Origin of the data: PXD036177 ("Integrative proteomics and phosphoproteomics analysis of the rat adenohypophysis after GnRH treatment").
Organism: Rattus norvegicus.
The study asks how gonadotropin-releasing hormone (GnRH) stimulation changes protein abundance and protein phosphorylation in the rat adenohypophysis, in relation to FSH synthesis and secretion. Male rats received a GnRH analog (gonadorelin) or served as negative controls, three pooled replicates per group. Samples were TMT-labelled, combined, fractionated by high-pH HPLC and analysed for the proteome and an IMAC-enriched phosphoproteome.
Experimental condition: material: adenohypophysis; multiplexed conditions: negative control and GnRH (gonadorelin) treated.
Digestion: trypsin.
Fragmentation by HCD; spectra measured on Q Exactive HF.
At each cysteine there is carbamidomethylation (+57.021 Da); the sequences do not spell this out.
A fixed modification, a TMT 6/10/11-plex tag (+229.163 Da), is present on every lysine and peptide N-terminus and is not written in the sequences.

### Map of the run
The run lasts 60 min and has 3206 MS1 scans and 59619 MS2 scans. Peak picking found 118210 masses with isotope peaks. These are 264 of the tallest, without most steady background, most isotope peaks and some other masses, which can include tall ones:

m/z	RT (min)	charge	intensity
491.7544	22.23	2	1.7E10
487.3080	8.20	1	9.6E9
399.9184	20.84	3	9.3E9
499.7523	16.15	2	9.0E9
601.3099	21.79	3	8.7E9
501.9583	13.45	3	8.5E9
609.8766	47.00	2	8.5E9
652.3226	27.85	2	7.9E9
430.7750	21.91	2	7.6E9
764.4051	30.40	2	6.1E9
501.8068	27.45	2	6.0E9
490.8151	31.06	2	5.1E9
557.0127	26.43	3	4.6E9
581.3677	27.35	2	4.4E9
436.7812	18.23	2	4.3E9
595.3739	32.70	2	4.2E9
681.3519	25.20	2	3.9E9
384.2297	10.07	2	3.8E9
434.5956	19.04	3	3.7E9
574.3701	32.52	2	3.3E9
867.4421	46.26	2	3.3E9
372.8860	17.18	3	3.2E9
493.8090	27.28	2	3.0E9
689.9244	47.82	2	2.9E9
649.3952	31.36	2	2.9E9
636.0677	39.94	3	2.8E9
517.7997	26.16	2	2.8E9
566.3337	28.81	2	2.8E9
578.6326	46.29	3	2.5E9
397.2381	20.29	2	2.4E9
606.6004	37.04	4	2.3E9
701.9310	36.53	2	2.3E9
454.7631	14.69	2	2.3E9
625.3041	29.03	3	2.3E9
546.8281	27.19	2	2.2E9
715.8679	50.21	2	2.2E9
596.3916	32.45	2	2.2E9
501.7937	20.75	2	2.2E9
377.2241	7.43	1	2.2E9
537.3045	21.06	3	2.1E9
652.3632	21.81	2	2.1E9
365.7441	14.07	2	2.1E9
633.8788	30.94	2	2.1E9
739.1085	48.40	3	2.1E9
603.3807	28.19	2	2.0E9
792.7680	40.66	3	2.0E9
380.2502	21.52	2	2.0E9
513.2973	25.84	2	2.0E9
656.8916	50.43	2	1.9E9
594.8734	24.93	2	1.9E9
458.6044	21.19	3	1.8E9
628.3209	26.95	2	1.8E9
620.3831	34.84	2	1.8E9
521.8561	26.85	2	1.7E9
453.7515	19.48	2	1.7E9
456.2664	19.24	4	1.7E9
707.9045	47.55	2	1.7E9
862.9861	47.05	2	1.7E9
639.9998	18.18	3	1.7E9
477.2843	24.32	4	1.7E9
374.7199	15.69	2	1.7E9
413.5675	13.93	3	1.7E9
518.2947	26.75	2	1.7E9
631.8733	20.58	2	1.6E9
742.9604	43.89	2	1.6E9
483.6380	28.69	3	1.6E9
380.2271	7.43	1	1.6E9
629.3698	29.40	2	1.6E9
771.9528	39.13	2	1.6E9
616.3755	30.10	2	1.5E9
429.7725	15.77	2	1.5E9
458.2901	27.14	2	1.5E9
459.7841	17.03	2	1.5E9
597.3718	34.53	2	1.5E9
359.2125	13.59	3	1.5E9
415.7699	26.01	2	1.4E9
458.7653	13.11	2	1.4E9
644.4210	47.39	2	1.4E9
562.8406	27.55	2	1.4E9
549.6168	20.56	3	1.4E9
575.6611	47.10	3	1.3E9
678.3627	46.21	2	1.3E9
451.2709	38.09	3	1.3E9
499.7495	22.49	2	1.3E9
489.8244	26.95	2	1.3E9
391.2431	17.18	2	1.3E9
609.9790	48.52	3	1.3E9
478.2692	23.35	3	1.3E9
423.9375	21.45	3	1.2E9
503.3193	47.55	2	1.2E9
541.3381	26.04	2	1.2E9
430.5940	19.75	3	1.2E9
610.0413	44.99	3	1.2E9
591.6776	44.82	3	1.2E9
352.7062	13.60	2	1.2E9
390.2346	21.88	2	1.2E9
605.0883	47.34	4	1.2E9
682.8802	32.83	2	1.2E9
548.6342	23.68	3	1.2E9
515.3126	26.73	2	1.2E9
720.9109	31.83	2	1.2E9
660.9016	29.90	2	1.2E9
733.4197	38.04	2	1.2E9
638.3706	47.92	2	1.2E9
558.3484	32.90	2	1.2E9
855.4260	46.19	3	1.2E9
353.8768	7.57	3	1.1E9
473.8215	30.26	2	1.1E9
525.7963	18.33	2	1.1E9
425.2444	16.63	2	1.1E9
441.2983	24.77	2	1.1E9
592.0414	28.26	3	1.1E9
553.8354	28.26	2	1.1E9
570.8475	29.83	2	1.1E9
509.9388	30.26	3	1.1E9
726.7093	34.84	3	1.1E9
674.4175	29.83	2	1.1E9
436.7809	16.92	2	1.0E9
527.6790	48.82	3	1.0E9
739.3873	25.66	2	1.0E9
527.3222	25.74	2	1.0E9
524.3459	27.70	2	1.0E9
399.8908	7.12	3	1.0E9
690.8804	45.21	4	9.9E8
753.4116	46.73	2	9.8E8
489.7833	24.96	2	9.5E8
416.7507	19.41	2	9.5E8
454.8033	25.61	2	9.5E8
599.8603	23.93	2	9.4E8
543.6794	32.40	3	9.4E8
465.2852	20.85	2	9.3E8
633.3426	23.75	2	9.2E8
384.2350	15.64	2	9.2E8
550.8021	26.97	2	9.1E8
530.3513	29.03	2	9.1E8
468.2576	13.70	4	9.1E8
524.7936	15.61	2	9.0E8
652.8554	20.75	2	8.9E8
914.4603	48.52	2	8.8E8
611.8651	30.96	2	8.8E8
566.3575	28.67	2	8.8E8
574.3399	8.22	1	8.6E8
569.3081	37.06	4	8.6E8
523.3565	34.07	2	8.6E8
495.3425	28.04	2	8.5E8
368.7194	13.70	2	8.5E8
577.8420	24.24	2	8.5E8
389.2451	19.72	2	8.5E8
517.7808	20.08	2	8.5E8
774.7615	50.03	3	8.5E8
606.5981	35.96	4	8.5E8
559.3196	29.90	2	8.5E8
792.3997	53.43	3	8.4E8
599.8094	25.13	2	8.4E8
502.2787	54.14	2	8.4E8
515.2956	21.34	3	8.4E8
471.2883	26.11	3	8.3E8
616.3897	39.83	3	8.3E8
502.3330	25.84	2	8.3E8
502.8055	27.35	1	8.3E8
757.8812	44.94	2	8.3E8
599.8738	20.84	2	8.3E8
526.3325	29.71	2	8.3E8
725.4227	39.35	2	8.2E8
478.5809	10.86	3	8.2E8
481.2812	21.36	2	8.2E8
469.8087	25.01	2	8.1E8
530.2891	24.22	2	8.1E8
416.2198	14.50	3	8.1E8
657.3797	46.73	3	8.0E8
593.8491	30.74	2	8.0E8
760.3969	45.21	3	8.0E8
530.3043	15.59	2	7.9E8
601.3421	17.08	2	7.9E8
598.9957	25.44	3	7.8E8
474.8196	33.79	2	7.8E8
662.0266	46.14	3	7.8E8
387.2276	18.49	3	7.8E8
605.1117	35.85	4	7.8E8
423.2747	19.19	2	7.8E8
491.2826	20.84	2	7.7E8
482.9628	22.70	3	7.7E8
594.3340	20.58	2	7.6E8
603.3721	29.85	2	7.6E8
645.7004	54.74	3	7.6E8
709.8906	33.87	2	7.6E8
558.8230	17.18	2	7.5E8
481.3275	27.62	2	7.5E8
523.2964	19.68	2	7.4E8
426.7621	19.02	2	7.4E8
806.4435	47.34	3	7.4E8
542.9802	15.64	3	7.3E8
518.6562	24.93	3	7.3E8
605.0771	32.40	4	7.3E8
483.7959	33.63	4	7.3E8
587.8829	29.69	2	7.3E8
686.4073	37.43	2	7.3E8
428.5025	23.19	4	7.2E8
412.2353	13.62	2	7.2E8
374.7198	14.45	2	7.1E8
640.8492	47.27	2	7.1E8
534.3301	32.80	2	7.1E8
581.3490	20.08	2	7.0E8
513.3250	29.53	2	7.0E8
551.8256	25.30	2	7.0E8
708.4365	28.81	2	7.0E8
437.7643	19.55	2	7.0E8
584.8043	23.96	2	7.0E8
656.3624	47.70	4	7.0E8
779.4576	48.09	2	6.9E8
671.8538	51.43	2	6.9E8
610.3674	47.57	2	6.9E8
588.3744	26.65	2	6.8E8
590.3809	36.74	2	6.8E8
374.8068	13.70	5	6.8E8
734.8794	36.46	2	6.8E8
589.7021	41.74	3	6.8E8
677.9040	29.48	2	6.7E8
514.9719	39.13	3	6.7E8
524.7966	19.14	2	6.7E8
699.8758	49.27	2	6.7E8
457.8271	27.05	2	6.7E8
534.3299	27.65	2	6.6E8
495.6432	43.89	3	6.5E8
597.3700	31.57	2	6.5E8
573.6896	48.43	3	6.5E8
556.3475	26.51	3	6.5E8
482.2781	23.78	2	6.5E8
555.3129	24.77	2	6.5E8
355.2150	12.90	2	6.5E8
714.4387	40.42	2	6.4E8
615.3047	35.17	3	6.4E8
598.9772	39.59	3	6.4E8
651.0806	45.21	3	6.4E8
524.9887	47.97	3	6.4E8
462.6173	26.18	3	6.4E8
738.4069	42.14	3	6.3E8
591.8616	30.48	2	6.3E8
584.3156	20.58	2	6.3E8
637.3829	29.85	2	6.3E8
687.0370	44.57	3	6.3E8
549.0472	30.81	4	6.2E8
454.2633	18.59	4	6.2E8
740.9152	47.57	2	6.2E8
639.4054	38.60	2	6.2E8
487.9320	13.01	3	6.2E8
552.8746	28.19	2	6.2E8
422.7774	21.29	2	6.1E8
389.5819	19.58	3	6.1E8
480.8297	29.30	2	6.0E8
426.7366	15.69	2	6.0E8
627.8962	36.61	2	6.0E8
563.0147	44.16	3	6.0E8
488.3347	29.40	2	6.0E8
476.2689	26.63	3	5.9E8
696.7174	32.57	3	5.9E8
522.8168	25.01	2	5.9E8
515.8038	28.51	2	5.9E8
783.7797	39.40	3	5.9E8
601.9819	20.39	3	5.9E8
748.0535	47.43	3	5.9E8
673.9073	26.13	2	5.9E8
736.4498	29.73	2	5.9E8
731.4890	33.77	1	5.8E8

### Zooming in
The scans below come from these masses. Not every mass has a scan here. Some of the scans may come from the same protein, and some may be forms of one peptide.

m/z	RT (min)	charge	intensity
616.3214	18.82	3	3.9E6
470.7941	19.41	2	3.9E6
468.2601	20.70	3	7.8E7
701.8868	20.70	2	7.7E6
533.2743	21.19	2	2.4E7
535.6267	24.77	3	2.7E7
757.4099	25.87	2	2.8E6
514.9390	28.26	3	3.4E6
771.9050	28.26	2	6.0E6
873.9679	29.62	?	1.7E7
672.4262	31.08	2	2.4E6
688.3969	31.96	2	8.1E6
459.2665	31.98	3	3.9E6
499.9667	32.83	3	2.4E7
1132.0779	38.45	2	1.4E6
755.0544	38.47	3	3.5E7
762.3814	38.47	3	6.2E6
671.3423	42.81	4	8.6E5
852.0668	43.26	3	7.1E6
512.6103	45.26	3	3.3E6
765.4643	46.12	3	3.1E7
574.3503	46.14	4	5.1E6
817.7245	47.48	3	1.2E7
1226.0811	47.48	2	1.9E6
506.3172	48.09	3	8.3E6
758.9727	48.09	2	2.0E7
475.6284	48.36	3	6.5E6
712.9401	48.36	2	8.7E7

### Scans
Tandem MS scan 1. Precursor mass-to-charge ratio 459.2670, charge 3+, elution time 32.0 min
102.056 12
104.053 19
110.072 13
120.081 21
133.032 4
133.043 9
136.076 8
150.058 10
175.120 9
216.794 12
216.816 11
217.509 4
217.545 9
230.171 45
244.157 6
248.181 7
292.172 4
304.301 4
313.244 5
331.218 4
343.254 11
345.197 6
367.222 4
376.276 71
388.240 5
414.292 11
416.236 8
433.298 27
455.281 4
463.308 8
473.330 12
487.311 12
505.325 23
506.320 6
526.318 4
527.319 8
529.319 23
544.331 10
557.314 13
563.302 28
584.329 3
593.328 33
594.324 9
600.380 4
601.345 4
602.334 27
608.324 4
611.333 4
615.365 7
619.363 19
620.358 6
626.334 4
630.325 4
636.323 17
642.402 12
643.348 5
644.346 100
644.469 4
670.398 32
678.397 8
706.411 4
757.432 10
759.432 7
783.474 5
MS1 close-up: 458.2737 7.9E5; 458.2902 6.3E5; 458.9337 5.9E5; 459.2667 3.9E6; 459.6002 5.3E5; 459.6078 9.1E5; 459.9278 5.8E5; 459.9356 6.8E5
Assigned peaks:
  376.28 y1 +K
  505.33 y2 +E
  619.36 y3 +N
  343.25 b1 +L
  414.29 b2 +A
  529.32 b3 +D
  644.35 b4 +D
  757.43 b5 +L
  487.31 y2-H2O
  244.16 y2-H2O++
  601.35 y3-H2O
  602.33 y3-NH3
  626.33 b4-H2O
  102.06 Imm-E
  230.17 whole tag
Best hit: LADDLNEK (0.99)

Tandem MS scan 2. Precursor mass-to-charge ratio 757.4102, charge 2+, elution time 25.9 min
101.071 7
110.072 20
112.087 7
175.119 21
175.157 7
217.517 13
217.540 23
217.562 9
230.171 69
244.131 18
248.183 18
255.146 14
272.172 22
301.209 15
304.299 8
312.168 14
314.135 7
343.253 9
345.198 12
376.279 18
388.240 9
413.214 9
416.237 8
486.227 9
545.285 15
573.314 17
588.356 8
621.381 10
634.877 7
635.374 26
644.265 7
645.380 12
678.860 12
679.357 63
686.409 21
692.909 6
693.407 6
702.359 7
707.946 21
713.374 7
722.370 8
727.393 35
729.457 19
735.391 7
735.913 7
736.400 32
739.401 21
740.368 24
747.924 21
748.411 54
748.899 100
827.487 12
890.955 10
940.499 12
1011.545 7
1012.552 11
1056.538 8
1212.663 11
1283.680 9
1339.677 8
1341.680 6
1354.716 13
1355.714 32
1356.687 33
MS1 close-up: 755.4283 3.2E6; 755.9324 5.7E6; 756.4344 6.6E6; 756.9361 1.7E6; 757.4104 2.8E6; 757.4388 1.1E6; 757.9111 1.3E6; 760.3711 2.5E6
Assigned peaks:
  175.12 y1 +R
  272.17 y2 +P
  416.24 b2 +GE
  545.29 b3 +E
  1339.68 b10
  255.15 y2-NH3
  388.24 a2
  748.41 parent-H2O++
  748.90 parent-NH3++
  112.09 Imm-R-NH3
  230.17 whole tag
Best hit: GEENLAGWRPR (0.35)

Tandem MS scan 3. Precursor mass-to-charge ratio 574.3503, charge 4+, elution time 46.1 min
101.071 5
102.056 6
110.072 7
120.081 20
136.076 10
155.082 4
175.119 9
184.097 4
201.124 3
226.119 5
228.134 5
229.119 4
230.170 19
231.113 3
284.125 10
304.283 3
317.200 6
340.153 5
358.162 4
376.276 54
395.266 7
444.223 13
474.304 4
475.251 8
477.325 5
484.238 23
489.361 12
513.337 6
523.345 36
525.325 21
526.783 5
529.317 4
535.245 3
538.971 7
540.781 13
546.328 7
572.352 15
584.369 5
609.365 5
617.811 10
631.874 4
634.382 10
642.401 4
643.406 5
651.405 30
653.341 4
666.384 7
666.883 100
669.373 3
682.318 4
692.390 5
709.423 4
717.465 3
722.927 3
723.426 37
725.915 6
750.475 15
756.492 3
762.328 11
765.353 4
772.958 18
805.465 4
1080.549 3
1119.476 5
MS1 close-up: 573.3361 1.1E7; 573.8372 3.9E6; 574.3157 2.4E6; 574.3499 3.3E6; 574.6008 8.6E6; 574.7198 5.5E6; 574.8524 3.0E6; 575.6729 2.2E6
Assigned peaks:
  376.28 y1 +K
  523.35 y2 +F
  651.41 y3 +Q
  750.48 y4 +V
  395.27 b3++ +TTK
  525.33 b5++ +PY
  609.37 b7++ +PA
  666.88 b8++ +D
  723.43 b9++ +I
  772.96 b10++ +V
  634.38 y3-NH3
  201.12 int DI-CO
  228.13 int VQ
  229.12 int DI
  284.13 int PAD
  101.07 Imm-Q
  120.08 Imm-F
  136.08 Imm-Y
  230.17 whole tag
Best hit: TTKPYPADIVVQFK (0.99)

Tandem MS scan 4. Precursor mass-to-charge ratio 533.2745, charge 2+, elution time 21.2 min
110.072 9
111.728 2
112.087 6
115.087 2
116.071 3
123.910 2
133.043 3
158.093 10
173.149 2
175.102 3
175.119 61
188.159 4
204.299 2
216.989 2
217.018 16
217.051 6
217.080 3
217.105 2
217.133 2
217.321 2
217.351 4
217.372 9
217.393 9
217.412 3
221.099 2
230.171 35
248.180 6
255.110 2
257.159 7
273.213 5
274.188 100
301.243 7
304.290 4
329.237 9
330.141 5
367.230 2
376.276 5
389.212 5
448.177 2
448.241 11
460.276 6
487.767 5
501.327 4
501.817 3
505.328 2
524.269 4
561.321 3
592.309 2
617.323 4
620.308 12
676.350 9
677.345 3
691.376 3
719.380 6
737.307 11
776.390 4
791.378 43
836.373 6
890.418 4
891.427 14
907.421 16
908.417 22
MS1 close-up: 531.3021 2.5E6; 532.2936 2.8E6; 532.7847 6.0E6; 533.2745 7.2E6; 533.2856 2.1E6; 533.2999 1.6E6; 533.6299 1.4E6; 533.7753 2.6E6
Assigned peaks:
  175.12 y1 +R
  737.31 y6
  329.24 b1 +V
  460.28 b2 +M
  620.31 b3 +C
  719.38 b4 +V
  776.39 b5 +G
  891.43 b6 +D
  158.09 y1-NH3
  330.14 y3-NH3
  301.24 a1
  592.31 a3
  524.27 parent-H2O++
  112.09 Imm-R-NH3
  133.04 Imm-C(cam)
  230.17 whole tag
Best hit: VMCVGDR (0.95)

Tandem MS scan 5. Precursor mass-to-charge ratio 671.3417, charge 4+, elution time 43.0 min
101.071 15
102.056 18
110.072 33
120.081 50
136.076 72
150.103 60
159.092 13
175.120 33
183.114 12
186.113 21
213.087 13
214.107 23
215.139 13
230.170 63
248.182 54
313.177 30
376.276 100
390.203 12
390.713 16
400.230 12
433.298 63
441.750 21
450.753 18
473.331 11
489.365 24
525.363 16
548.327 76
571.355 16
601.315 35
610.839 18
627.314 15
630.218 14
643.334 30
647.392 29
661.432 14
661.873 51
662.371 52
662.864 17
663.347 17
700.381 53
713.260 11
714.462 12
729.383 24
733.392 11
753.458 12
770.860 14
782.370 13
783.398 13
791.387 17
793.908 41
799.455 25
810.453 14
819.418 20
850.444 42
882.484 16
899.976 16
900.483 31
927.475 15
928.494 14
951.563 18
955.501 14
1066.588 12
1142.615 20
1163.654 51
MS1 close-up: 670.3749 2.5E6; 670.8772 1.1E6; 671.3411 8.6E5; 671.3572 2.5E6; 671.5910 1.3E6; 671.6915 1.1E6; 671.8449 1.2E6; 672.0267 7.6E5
Assigned peaks:
  376.28 y1 +K
  433.30 y2 +G
  548.33 y3 +N(deam)
  647.39 y4 +V
  810.45 y5 +Y
  770.86 y12++
  601.32 b5
  700.38 b6 +V
  799.46 b7 +V
  900.48 b8 +T
  1142.62 b10 +LE
  882.48 b8-H2O
  630.22 int PCEGAD
  102.06 Imm-E
  136.08 Imm-Y
  230.17 whole tag
Best hit: GGGEAVVTLEPCEGADTYVN(deam)GK (0.90)

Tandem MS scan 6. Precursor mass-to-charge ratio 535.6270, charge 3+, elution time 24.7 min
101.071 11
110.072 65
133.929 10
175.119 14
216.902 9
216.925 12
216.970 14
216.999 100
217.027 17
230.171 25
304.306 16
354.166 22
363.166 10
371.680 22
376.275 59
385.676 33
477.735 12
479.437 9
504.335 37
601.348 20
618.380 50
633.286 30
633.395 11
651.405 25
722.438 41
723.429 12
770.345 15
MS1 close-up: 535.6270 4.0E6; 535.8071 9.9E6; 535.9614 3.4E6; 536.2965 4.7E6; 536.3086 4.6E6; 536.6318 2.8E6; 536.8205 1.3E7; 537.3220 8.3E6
Assigned peaks:
  376.28 y1 +K
  504.34 y2 +Q
  651.41 y3 +F
  722.44 y4 +A
  633.29 b3 +ECN
  770.35 b4 +H
  385.68 b4++
  477.74 b6++ +LA
  633.40 y3-H2O
  101.07 Imm-Q
  110.07 Imm-H
  230.17 whole tag
Best hit: ECNHLAFQK (0.99)

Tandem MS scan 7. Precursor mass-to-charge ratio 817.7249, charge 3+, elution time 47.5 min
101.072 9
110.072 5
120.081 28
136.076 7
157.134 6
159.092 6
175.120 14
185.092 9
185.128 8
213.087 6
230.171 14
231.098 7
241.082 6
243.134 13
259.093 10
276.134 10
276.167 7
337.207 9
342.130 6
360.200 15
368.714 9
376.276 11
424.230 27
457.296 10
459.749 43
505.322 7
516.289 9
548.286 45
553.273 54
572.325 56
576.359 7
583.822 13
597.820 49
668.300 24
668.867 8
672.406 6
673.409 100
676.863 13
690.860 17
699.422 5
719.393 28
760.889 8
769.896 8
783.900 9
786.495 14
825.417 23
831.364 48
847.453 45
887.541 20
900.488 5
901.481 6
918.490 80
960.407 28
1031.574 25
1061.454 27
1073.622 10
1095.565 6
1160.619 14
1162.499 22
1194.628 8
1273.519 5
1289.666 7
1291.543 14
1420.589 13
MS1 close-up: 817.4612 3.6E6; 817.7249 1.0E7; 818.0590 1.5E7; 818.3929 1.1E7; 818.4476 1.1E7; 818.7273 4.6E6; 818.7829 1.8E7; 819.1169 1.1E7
Assigned peaks:
  175.12 y1 +R
  276.17 y2 +T
  553.27 y5 +GGY
  668.30 y6 +D
  831.36 y7 +Y
  960.41 y8 +E
  1061.45 y9 +T
  1162.50 y10 +T
  1291.54 y11 +E
  1420.59 y12 +E
  457.30 b2 +NL
  572.33 b3 +D
  719.39 b4 +F
  847.45 b5 +Q
  918.49 b6 +A
  1031.57 b7 +L
  1160.62 b8 +E
  1289.67 b9 +E
  157.13 int AL-CO
  185.13 int AL
  213.09 int ET-H2O
  231.10 int ET
  241.08 int EE-H2O
  243.13 int LE
  259.09 int EE
  276.13 int FQ
  101.07 Imm-Q
  120.08 Imm-F
  136.08 Imm-Y
  230.17 whole tag
Best hit: NLDFQALEETTEYDGGYTR (0.99)
Likely co-fragmented peptide: LVEQHGSDVWWTLPAEK (3+), giving y1 376.28, y2 505.32, y3 576.36, y4 673.41, b4 699.42, y5 786.50, y6 887.54, y7 1073.62, b8 1095.57, b9 1194.63

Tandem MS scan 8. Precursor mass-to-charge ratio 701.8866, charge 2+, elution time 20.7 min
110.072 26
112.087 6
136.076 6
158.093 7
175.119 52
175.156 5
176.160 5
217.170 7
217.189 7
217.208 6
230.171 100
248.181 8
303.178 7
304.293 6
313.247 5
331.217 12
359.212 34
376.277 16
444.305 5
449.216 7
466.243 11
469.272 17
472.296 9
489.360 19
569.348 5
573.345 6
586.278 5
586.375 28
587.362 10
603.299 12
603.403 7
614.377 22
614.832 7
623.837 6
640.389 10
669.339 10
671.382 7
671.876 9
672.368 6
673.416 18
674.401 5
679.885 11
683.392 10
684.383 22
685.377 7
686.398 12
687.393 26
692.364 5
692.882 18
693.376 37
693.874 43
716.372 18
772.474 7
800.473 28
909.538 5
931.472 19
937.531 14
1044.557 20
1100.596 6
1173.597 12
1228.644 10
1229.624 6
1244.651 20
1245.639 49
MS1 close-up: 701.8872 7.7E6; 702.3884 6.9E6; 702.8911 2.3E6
Assigned peaks:
  175.12 y1 +R
  303.18 y2 +Q
  466.24 y3 +Y
  603.30 y4 +H
  716.37 y5 +I
  931.47 y7 +TN
  1044.56 y8 +I
  359.21 b1 +E
  472.30 b2 +I
  573.35 b3 +T
  687.39 b4 +N
  800.47 b5 +I
  937.53 b6 +H
  469.27 b6++
  1100.60 b7 +Y
  1228.64 b8 +Q
  614.83 b8++
  158.09 y1-NH3
  449.22 y3-NH3
  586.28 y4-NH3
  331.22 a1
  444.31 a2
  772.47 a5
  909.54 a6
  692.88 parent-H2O++
  693.38 parent-NH3++
  110.07 Imm-H
  112.09 Imm-R-NH3
  136.08 Imm-Y
  230.17 whole tag
  693.87 parent-NH3++ 13C
Best hit: EITNIHYQR (0.99)

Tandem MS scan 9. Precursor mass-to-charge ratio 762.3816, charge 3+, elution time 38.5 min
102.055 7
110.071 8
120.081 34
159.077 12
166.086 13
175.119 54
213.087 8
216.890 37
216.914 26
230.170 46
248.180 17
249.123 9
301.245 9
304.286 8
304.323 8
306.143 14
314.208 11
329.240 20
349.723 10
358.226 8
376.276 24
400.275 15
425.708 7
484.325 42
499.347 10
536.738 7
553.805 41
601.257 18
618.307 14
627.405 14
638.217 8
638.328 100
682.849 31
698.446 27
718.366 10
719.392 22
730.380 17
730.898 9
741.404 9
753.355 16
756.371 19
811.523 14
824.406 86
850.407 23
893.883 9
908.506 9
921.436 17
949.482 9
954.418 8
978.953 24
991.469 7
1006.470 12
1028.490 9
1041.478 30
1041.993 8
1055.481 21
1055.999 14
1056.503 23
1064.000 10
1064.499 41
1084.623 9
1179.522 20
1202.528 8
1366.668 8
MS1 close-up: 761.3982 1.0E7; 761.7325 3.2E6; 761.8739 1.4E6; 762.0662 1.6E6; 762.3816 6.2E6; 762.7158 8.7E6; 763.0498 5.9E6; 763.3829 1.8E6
Assigned peaks: no ion series assigned
Best hit: none found

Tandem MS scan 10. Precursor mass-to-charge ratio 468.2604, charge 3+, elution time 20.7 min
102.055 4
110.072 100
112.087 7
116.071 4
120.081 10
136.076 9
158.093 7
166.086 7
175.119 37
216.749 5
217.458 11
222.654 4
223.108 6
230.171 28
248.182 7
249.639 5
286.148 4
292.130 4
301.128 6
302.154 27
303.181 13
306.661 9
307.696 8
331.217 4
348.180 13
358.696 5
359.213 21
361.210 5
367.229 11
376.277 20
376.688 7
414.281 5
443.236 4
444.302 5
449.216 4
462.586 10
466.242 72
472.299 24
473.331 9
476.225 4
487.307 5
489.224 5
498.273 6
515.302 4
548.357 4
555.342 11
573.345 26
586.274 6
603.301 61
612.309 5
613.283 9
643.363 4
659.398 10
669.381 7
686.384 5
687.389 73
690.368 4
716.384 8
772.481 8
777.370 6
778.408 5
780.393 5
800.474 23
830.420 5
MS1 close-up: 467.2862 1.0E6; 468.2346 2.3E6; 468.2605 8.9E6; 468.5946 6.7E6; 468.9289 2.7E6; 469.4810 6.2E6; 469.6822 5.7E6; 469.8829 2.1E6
The same neutral mass as scan 8, in a different charge state and at about the same time. The peaks in common include that scan's b3, b4, b5, y1, y2, y3, y4 and y5.
Assigned peaks:
  175.12 y1 +R
  303.18 y2 +Q
  466.24 y3 +Y
  603.30 y4 +H
  302.15 y4++
  716.38 y5 +I
  358.70 y5++
  359.21 b1 +E
  472.30 b2 +I
  573.35 b3 +T
  687.39 b4 +N
  800.47 b5 +I
  158.09 y1-NH3
  286.15 y2-NH3
  449.22 y3-NH3
  586.27 y4-NH3
  669.38 b4-H2O
  331.22 a1
  444.30 a2
  659.40 a4
  772.48 a5
  462.59 parent-NH3+++
  292.13 int YQ
  301.13 int HY
  102.06 Imm-E
  110.07 Imm-H
  112.09 Imm-R-NH3
  136.08 Imm-Y
  230.17 whole tag
Best hit: EITNIHYQR (0.99)

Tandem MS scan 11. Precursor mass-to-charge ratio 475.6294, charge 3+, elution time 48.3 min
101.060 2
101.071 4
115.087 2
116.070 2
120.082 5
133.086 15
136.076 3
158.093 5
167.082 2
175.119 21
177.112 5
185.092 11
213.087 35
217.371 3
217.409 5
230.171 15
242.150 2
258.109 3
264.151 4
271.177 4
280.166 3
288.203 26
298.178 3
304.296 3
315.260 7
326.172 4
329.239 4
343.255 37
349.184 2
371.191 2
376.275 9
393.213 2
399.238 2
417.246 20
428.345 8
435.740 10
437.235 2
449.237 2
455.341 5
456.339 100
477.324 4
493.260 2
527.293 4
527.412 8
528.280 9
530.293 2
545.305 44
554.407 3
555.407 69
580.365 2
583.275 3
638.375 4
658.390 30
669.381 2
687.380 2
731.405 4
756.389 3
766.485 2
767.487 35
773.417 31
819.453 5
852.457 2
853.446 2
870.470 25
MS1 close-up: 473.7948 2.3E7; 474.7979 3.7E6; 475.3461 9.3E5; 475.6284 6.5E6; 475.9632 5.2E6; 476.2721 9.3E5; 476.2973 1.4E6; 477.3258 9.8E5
Assigned peaks:
  175.12 y1 +R
  288.20 y2 +I
  417.25 y3 +E
  545.31 y4 +Q
  658.39 y5 +I
  773.42 y6 +D
  870.47 y7 +P
  435.74 y7++
  343.26 b1 +L
  456.34 b2 +L
  555.41 b3 +V
  767.49 b5 +PD
  158.09 y1-NH3
  271.18 y2-NH3
  399.24 y3-H2O
  527.29 y4-H2O
  528.28 y4-NH3
  264.15 y4-H2O++
  756.39 y6-NH3
  852.46 y7-H2O
  853.45 y7-NH3
  315.26 a1
  428.35 a2
  527.41 a3
  185.09 int PD-CO
  213.09 int PD
  242.15 int IQ
  258.11 int QE
  326.17 int PDI
  371.19 int IQE
  583.28 int PDIQE
  101.07 Imm-Q
  230.17 whole tag
Best hit: LLVPDIQEIR (0.99)

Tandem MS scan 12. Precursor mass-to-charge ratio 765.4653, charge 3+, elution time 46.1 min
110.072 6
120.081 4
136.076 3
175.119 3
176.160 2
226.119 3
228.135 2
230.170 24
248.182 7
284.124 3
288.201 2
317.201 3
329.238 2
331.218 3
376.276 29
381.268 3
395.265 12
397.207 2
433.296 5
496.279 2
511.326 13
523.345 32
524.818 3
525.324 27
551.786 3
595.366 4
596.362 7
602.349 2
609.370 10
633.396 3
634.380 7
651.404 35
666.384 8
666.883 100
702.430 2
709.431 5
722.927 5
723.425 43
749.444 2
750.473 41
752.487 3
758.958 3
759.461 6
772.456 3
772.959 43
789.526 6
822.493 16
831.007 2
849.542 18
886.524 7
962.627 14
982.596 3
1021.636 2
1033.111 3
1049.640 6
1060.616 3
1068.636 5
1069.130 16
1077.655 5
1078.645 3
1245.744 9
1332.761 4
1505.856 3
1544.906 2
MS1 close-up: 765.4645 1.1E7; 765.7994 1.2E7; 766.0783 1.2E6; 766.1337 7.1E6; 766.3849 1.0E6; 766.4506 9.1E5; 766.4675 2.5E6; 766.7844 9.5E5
Same neutral mass as scan 3, at another charge and at about the same time. Recurring here: that scan's b7++, b8++, b9++, b10++, y1, y2, y3 and y4.
Assigned peaks:
  376.28 y1 +K
  523.35 y2 +F
  651.40 y3 +Q
  750.47 y4 +V
  849.54 y5 +V
  962.63 y6 +I
  1077.66 y7 +D
  1245.74 y9 +PA
  1505.86 y11 +PY
  331.22 b1 +T
  789.53 b3 +TK
  395.27 b3++
  1049.64 b5 +PY
  525.32 b5++
  609.37 b7++ +PA
  1332.76 b8 +D
  666.88 b8++
  723.43 b9++ +I
  1544.91 b10 +V
  772.96 b10++
  822.49 b11++ +V
  886.52 b12++ +Q
  633.40 y3-H2O
  634.38 y3-NH3
  1060.62 y7-NH3
  759.46 parent-H2O+++
  228.14 int VQ
  284.12 int PAD
  397.21 int PADI
  496.28 int PADIV
  120.08 Imm-F
  136.08 Imm-Y
  230.17 whole tag
Best hit: TTKPYPADIVVQFK (0.99)

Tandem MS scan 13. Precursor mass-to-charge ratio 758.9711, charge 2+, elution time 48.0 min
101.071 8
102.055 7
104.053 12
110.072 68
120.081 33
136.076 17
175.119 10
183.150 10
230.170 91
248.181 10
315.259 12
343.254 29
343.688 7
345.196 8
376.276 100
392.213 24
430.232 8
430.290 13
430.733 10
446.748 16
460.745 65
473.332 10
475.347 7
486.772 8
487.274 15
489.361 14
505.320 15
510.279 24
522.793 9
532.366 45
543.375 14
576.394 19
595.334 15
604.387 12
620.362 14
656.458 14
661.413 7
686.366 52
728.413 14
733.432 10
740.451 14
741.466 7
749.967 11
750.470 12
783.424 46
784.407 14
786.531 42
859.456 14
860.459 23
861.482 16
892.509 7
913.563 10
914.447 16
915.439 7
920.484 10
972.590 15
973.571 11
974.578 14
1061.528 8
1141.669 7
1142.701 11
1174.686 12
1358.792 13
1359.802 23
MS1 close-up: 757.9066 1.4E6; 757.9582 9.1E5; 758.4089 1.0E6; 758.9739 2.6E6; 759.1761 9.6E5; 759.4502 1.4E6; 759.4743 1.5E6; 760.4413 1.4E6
Assigned peaks:
  376.28 y1 +K
  505.32 y2 +E
  604.39 y3 +V
  733.43 y4 +E
  861.48 y5 +Q
  974.58 y6 +L
  1174.69 y8 +SL
  343.25 b1 +L
  430.29 b2 +S
  543.38 b3 +L
  656.46 b4 +L
  913.56 b6 +QE
  1141.67 b8 +VE
  315.26 a1
  749.97 parent-H2O++
  750.47 parent-NH3++
  101.07 Imm-Q
  102.06 Imm-E
  230.17 whole tag
Best hit: LSLLQEVEK (0.99)

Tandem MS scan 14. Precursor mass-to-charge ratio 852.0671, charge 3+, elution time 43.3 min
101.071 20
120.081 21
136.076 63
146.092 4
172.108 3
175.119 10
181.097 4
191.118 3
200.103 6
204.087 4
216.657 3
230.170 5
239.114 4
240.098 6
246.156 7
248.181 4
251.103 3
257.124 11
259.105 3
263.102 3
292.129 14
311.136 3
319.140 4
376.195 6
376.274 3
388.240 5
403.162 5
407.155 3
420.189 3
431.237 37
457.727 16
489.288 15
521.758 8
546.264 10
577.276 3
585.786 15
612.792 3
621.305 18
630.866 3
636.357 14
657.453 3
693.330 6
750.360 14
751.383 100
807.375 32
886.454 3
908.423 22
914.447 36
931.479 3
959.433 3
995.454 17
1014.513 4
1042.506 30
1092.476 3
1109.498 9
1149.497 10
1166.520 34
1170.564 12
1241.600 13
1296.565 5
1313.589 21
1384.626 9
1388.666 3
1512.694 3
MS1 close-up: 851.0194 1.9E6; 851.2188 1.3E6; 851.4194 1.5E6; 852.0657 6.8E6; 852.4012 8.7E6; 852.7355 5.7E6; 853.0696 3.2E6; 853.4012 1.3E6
Assigned peaks:
  175.12 y1 +R
  246.16 y2 +A
  431.24 y4 +GQ
  546.26 y5 +D
  693.33 y6 +F
  750.36 y7 +G
  807.38 y8 +G
  908.42 y9 +T
  995.45 y10 +S
  1109.50 y11 +N
  1166.52 y12 +G
  1313.59 y13 +F
  1384.63 y14 +A
  1512.69 y15 +Q
  388.24 b2 +SA
  489.29 b3 +T
  636.36 b4 +F
  751.38 b5 +D
  914.45 b6 +Y
  1042.51 b7 +Q
  1170.56 b8 +Q
  1241.60 b9 +A
  1388.67 b10 +F
  1092.48 y11-NH3
  1149.50 y12-NH3
  1296.57 y13-NH3
  886.45 a6
  1014.51 a7
  172.11 int QA-CO
  200.10 int QA
  257.12 int QQ
  259.11 int GNS
  263.10 int FD
  292.13 int YQ
  319.14 int FGN
  407.16 int DYQ
  420.19 int YQQ
  101.07 Imm-Q
  120.08 Imm-F
  136.08 Imm-Y
  230.17 whole tag
Best hit: SATFDYQQAFGNSTGGFDGQAR (0.99)

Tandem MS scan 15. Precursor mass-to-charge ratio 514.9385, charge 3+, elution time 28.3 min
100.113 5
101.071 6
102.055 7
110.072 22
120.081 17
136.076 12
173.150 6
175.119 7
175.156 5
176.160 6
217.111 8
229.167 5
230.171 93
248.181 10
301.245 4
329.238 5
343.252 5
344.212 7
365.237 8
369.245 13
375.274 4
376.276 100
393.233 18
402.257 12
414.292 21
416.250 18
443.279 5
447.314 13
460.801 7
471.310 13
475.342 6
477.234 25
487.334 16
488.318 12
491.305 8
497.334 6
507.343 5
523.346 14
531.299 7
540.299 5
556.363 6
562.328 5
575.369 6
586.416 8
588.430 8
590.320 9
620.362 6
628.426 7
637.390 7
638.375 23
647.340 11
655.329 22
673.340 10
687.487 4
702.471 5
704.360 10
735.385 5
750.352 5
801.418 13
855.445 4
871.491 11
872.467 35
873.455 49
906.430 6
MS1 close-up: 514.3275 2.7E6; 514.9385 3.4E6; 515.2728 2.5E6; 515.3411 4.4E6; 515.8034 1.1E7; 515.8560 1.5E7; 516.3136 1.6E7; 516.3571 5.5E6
Assigned peaks:
  376.28 y1 +K
  523.35 y2 +F
  637.39 y3 +N
  477.23 b2 +SC
  590.32 b3 +L
  647.34 b4 +G
  704.36 b5 +G
  906.43 b7 +SD
  620.36 y3-NH3
  735.39 y4-NH3
  562.33 a3
  120.08 Imm-F
  230.17 whole tag
Best hit: SCLGGSDNFK (0.99)

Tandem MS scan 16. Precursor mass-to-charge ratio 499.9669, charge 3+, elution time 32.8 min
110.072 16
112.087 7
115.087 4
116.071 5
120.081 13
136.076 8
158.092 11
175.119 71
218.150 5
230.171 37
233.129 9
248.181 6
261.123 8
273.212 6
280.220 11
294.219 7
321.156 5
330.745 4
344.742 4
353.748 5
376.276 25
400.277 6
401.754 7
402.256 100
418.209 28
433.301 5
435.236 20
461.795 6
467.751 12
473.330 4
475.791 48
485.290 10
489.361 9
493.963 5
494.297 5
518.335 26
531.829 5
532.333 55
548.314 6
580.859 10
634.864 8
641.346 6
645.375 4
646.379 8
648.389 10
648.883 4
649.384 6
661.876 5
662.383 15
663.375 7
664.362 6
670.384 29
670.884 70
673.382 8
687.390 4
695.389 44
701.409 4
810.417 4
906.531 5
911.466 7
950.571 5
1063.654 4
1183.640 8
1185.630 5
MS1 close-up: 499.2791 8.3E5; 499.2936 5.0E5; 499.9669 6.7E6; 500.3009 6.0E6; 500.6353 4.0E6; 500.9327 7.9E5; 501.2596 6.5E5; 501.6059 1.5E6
Assigned peaks:
  175.12 y1 +R
  435.24 y3 +PY
  695.39 y5 +FI
  810.42 y6 +D
  911.47 y7 +T
  294.22 b1++ +K
  344.74 b2++ +T
  402.26 b3++ +D
  950.57 b4 +F
  475.79 b4++
  1063.65 b5 +I
  532.33 b5++
  580.86 b6++ +P
  158.09 y1-NH3
  321.16 y2-NH3
  418.21 y3-NH3
  493.96 parent-H2O+++
  233.13 int PY-CO
  261.12 int PY
  112.09 Imm-R-NH3
  120.08 Imm-F
  136.08 Imm-Y
  230.17 whole tag
  494.30 parent-H2O+++ 13C
Best hit: KTDFIPYR (0.99)

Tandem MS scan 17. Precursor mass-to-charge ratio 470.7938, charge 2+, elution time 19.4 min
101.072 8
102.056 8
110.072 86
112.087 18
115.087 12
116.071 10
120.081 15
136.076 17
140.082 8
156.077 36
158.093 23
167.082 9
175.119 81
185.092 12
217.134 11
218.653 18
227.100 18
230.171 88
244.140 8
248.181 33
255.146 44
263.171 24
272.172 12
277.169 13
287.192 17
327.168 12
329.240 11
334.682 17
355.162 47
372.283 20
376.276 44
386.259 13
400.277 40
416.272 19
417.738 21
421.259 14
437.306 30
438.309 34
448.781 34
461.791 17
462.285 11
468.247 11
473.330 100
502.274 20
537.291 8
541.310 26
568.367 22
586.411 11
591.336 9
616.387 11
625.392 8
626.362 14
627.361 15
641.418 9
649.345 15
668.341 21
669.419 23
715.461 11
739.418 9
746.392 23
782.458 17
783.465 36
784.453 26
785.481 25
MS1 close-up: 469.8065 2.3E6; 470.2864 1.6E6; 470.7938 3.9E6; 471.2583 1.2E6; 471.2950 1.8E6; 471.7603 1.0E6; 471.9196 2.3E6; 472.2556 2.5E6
Assigned peaks:
  175.12 y1 +R
  272.17 y2 +P
  541.31 y5 +PAT
  287.19 b1 +G
  400.28 b2 +I
  568.37 b4 +PA
  669.42 b5 +T
  158.09 y1-NH3
  255.15 y2-NH3
  372.28 a2
  641.42 a5
  461.79 parent-H2O++
  462.29 parent-NH3++
  112.09 Imm-R-NH3
  230.17 whole tag
Best hit: GIPATPR (0.50)

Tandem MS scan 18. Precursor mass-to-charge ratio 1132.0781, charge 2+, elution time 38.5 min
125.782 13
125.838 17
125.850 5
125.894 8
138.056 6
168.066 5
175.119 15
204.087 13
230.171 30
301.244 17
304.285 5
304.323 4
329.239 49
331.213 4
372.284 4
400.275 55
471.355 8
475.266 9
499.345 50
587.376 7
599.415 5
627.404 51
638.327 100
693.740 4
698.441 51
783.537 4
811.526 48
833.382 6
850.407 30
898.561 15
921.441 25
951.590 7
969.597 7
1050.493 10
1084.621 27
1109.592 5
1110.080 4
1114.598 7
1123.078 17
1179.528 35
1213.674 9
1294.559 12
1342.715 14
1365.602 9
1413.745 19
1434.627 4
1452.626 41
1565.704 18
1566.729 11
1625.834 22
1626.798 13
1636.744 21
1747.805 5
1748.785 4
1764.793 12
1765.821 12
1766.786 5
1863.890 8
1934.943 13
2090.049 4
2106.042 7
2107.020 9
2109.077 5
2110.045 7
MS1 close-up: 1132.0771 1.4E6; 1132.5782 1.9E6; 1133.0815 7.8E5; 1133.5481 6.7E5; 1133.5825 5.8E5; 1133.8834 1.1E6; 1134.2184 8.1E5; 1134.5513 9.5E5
Assigned peaks:
  175.12 y1 +R
  331.21 y3 +GV
  475.27 y5 +GS
  638.33 y6 +Y
  850.41 y8 +PD
  921.44 y9 +A
  1050.49 y10 +E
  1179.53 y11 +E
  1294.56 y12 +D
  1365.60 y13 +A
  1452.63 y14 +S
  1565.70 y15 +I
  1636.74 y16 +A
  1764.79 y17 +Q
  1863.89 y18 +V
  1934.94 y19 +A
  329.24 b1 +V
  400.28 b2 +A
  499.35 b3 +V
  627.40 b4 +Q
  698.44 b5 +A
  811.53 b6 +I
  898.56 b7 +S
  969.60 b8 +A
  1084.62 b9 +D
  1213.67 b10 +E
  1342.72 b11 +E
  1413.75 b12 +A
  1625.83 b14 +PD
  833.38 y8-NH3
  1434.63 y14-H2O
  1747.81 y17-NH3
  951.59 b8-H2O
  301.24 a1
  372.28 a2
  471.36 a3
  1123.08 parent-H2O++
  230.17 whole tag
Best hit: VAVQAISADEEAPDYGSGVR (0.99)

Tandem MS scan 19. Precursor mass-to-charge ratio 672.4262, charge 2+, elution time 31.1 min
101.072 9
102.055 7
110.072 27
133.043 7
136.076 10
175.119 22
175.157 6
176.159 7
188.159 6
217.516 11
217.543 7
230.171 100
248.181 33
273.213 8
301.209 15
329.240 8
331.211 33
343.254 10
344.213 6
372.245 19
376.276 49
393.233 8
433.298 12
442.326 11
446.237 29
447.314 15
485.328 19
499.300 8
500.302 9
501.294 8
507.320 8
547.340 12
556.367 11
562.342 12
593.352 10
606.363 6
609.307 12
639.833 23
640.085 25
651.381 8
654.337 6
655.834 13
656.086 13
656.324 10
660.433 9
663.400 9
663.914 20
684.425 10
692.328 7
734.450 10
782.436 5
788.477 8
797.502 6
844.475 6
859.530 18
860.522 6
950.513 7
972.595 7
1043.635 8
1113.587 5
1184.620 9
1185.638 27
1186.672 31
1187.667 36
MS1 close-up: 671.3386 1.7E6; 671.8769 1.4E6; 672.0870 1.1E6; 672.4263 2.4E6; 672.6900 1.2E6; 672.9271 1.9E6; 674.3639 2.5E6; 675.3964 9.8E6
Assigned peaks:
  376.28 y1 +K
  433.30 y2 +G
  547.34 y3 +N
  660.43 y4 +L
  788.48 y5 +Q
  859.53 y6 +A
  972.60 y7 +I
  1043.64 y8 +A
  301.21 b1 +A
  372.25 b2 +A
  485.33 b3 +I
  556.37 b4 +A
  684.43 b5 +Q
  797.50 b6 +L
  273.21 a1
  663.91 parent-NH3++
  101.07 Imm-Q
  230.17 whole tag
Best hit: AAIAQLNGK (0.99)

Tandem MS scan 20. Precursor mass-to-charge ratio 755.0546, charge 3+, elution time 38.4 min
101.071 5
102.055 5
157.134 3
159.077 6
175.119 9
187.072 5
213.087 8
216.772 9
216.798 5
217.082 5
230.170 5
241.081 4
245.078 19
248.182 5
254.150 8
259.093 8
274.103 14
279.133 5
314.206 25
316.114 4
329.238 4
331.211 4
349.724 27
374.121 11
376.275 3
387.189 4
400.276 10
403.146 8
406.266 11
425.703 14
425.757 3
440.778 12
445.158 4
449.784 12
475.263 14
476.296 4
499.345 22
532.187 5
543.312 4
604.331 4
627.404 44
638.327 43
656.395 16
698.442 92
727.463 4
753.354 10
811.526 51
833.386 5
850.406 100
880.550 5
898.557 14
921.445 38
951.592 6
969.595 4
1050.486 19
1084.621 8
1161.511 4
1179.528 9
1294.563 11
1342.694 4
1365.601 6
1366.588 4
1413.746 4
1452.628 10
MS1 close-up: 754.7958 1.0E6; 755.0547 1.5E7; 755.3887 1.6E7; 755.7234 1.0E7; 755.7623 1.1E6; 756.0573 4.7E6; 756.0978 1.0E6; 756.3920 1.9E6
Same neutral mass as scan 18, in a different charge state and at about the same time. The peaks in common include that scan's y6, y8, y9, y10, y11, y12, y13 and y14.
Assigned peaks:
  175.12 y1 +R
  331.21 y3 +GV
  475.26 y5 +GS
  638.33 y6 +Y
  753.35 y7 +D
  850.41 y8 +P
  425.70 y8++
  921.45 y9 +A
  1050.49 y10 +E
  1179.53 y11 +E
  1294.56 y12 +D
  1365.60 y13 +A
  1452.63 y14 +S
  329.24 b1 +V
  400.28 b2 +A
  499.35 b3 +V
  627.40 b4 +Q
  698.44 b5 +A
  811.53 b6 +I
  898.56 b7 +S
  969.60 b8 +A
  1084.62 b9 +D
  1413.75 b12 +EEA
  833.39 y8-NH3
  1161.51 y11-H2O
  880.55 b7-H2O
  951.59 b8-H2O
  159.08 int SA
  187.07 int AD
  213.09 int PD
  217.08 int DE-CO
  241.08 int EE-H2O
  245.08 int DE
  259.09 int EE
  274.10 int SAD
  316.11 int ADE
  374.12 int DEE
  387.19 int ISAD
  403.15 int SADE
  445.16 int ADEE
  101.07 Imm-Q
  102.06 Imm-E
  230.17 whole tag
Best hit: VAVQAISADEEAPDYGSGVR (0.99)

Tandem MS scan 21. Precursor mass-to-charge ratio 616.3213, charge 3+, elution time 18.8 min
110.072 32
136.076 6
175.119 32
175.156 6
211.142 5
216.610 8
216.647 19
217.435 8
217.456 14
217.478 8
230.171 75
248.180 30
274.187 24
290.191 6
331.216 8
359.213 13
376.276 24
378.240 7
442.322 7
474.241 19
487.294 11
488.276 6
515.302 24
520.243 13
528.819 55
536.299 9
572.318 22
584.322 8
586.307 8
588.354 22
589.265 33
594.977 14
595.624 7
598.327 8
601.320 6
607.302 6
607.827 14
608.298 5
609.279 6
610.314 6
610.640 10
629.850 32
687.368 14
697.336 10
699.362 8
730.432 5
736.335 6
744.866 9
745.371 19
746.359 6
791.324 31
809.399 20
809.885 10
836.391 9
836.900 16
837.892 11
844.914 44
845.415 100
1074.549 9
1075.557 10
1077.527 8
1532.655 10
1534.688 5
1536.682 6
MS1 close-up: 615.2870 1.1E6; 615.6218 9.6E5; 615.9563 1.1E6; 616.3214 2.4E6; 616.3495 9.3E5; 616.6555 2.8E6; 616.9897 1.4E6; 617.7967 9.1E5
Assigned peaks:
  376.28 y1 +K
  536.30 y2 +C
  699.36 y3 +Y
  528.82 y4++ +K
  629.85 y6++ +SD
  687.37 y7++ +D
  744.87 y8++ +D
  359.21 b1 +E
  474.24 b2 +D
  589.27 b3 +D
  791.32 b5 +SD
  736.34 b8++ +KYC
  331.22 a1
  610.31 parent-H2O+++
  610.64 parent-NH3+++
  136.08 Imm-Y
  230.17 whole tag
Best hit: EDDSDKYCK (0.99)

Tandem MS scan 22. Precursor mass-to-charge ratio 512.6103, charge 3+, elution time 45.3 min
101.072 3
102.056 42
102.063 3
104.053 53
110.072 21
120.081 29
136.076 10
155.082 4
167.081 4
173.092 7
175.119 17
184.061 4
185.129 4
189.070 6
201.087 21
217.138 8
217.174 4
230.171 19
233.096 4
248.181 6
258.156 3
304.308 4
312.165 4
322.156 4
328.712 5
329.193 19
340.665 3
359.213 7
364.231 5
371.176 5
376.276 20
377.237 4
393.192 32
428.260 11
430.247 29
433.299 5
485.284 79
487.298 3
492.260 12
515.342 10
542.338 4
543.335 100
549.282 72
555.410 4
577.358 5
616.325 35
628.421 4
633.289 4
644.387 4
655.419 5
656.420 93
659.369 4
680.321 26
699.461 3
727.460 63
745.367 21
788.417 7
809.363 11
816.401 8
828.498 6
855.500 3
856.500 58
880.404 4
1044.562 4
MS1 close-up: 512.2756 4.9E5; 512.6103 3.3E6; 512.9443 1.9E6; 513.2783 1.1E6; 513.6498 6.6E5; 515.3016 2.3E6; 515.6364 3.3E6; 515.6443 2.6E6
Assigned peaks:
  175.12 y1 +R
  322.16 y2 +M(ox)
  393.19 y3 +A
  492.26 y4 +V
  549.28 y5 +G
  680.32 y6 +M
  340.67 y6++
  809.36 y7 +E
  880.40 y8 +A
  359.21 b1 +E
  430.25 b2 +A
  543.34 b3 +L
  656.42 b4 +L
  727.46 b5 +A
  856.50 b6 +E
  1044.56 b8 +MG
  258.16 y2-CH4SO
  329.19 y3-CH4SO
  428.26 y4-CH4SO
  485.28 y5-CH4SO
  616.33 y6-CH4SO
  745.37 y7-CH4SO
  816.40 y8-CH4SO
  515.34 a3
  628.42 a4
  699.46 a5
  828.50 a6
  173.09 int AE-CO
  185.13 int AL
  189.07 int MG
  201.09 int AE
  102.06 Imm-E
  104.05 Imm-M
  230.17 whole tag
Best hit: EALLAEMGVAM(ox)R (0.99)

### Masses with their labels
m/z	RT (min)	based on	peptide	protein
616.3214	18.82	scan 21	EDDSDKYCK	Agl
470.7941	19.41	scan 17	GIPATPR (uncertain)	Agl, if the peptide is right
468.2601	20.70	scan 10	EITNIHYQR	Cntn1
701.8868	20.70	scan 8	EITNIHYQR	Cntn1
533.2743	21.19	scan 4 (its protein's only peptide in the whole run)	VMCVGDR	Rab24 (rests on one peptide)
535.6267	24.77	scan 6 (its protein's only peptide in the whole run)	ECNHLAFQK	Naxd (rests on one peptide)
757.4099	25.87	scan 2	GEENLAGWRPR (only a guess)	Kif1a (or a close relative), if the peptide is right
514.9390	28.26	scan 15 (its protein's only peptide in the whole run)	SCLGGSDNFK	Ptges3 (rests on one peptide)
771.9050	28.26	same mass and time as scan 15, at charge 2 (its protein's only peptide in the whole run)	SCLGGSDNFK	Ptges3 (rests on one peptide)
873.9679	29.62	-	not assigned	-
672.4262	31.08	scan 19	AAIAQLNGK	Rbm14
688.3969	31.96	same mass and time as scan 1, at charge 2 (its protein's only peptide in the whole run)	LADDLNEK	Myocd (rests on one peptide)
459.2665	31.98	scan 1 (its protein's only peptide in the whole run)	LADDLNEK	Myocd (rests on one peptide)
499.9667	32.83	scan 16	KTDFIPYR	Kif1a (or a close relative)
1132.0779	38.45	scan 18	VAVQAISADEEAPDYGSGVR	Kif1a
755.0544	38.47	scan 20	VAVQAISADEEAPDYGSGVR	Kif1a
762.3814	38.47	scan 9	not assigned	-
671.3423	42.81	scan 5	GGGEAVVTLEPCEGADTYVN(deam)GK	Kif1a
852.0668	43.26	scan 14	SATFDYQQAFGNSTGGFDGQAR	Rbm14
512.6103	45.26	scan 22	EALLAEMGVAM(ox)R	Kif1a
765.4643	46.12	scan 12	TTKPYPADIVVQFK	Cntn1
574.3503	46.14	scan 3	TTKPYPADIVVQFK	Cntn1
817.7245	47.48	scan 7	NLDFQALEETTEYDGGYTR	Ube3a
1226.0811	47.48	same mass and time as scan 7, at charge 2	NLDFQALEETTEYDGGYTR	Ube3a
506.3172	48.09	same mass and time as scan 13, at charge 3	LSLLQEVEK	Kif1a
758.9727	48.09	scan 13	LSLLQEVEK	Kif1a
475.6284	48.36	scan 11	LLVPDIQEIR	Kif1a
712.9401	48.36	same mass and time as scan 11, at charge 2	LLVPDIQEIR	Kif1a

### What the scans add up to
- Scans 3, 8, 10 and 12: 2 peptides of Contactin-1 (Cntn1, Q63198). These scans cover residues 236-249 and 552-560 of its 1021 residues.
- Scans 5, 11, 13, 16, 18, 20 and 22: 6 peptides of Kinesin-like protein KIF1A (Kif1a, F1M4A4). These scans cover residues 300-307, 475-486, 558-579, 894-913, 1399-1407 and 1579-1588 of its 1707 residues. 1 of the peptides could also come from a close relative. Scan 2 may belong here too.
- Scans 14 and 19: 2 peptides of RNA-binding protein 14 (Rbm14, M0R9Q1). These scans cover residues 127-135 and 182-203 of its 669 residues.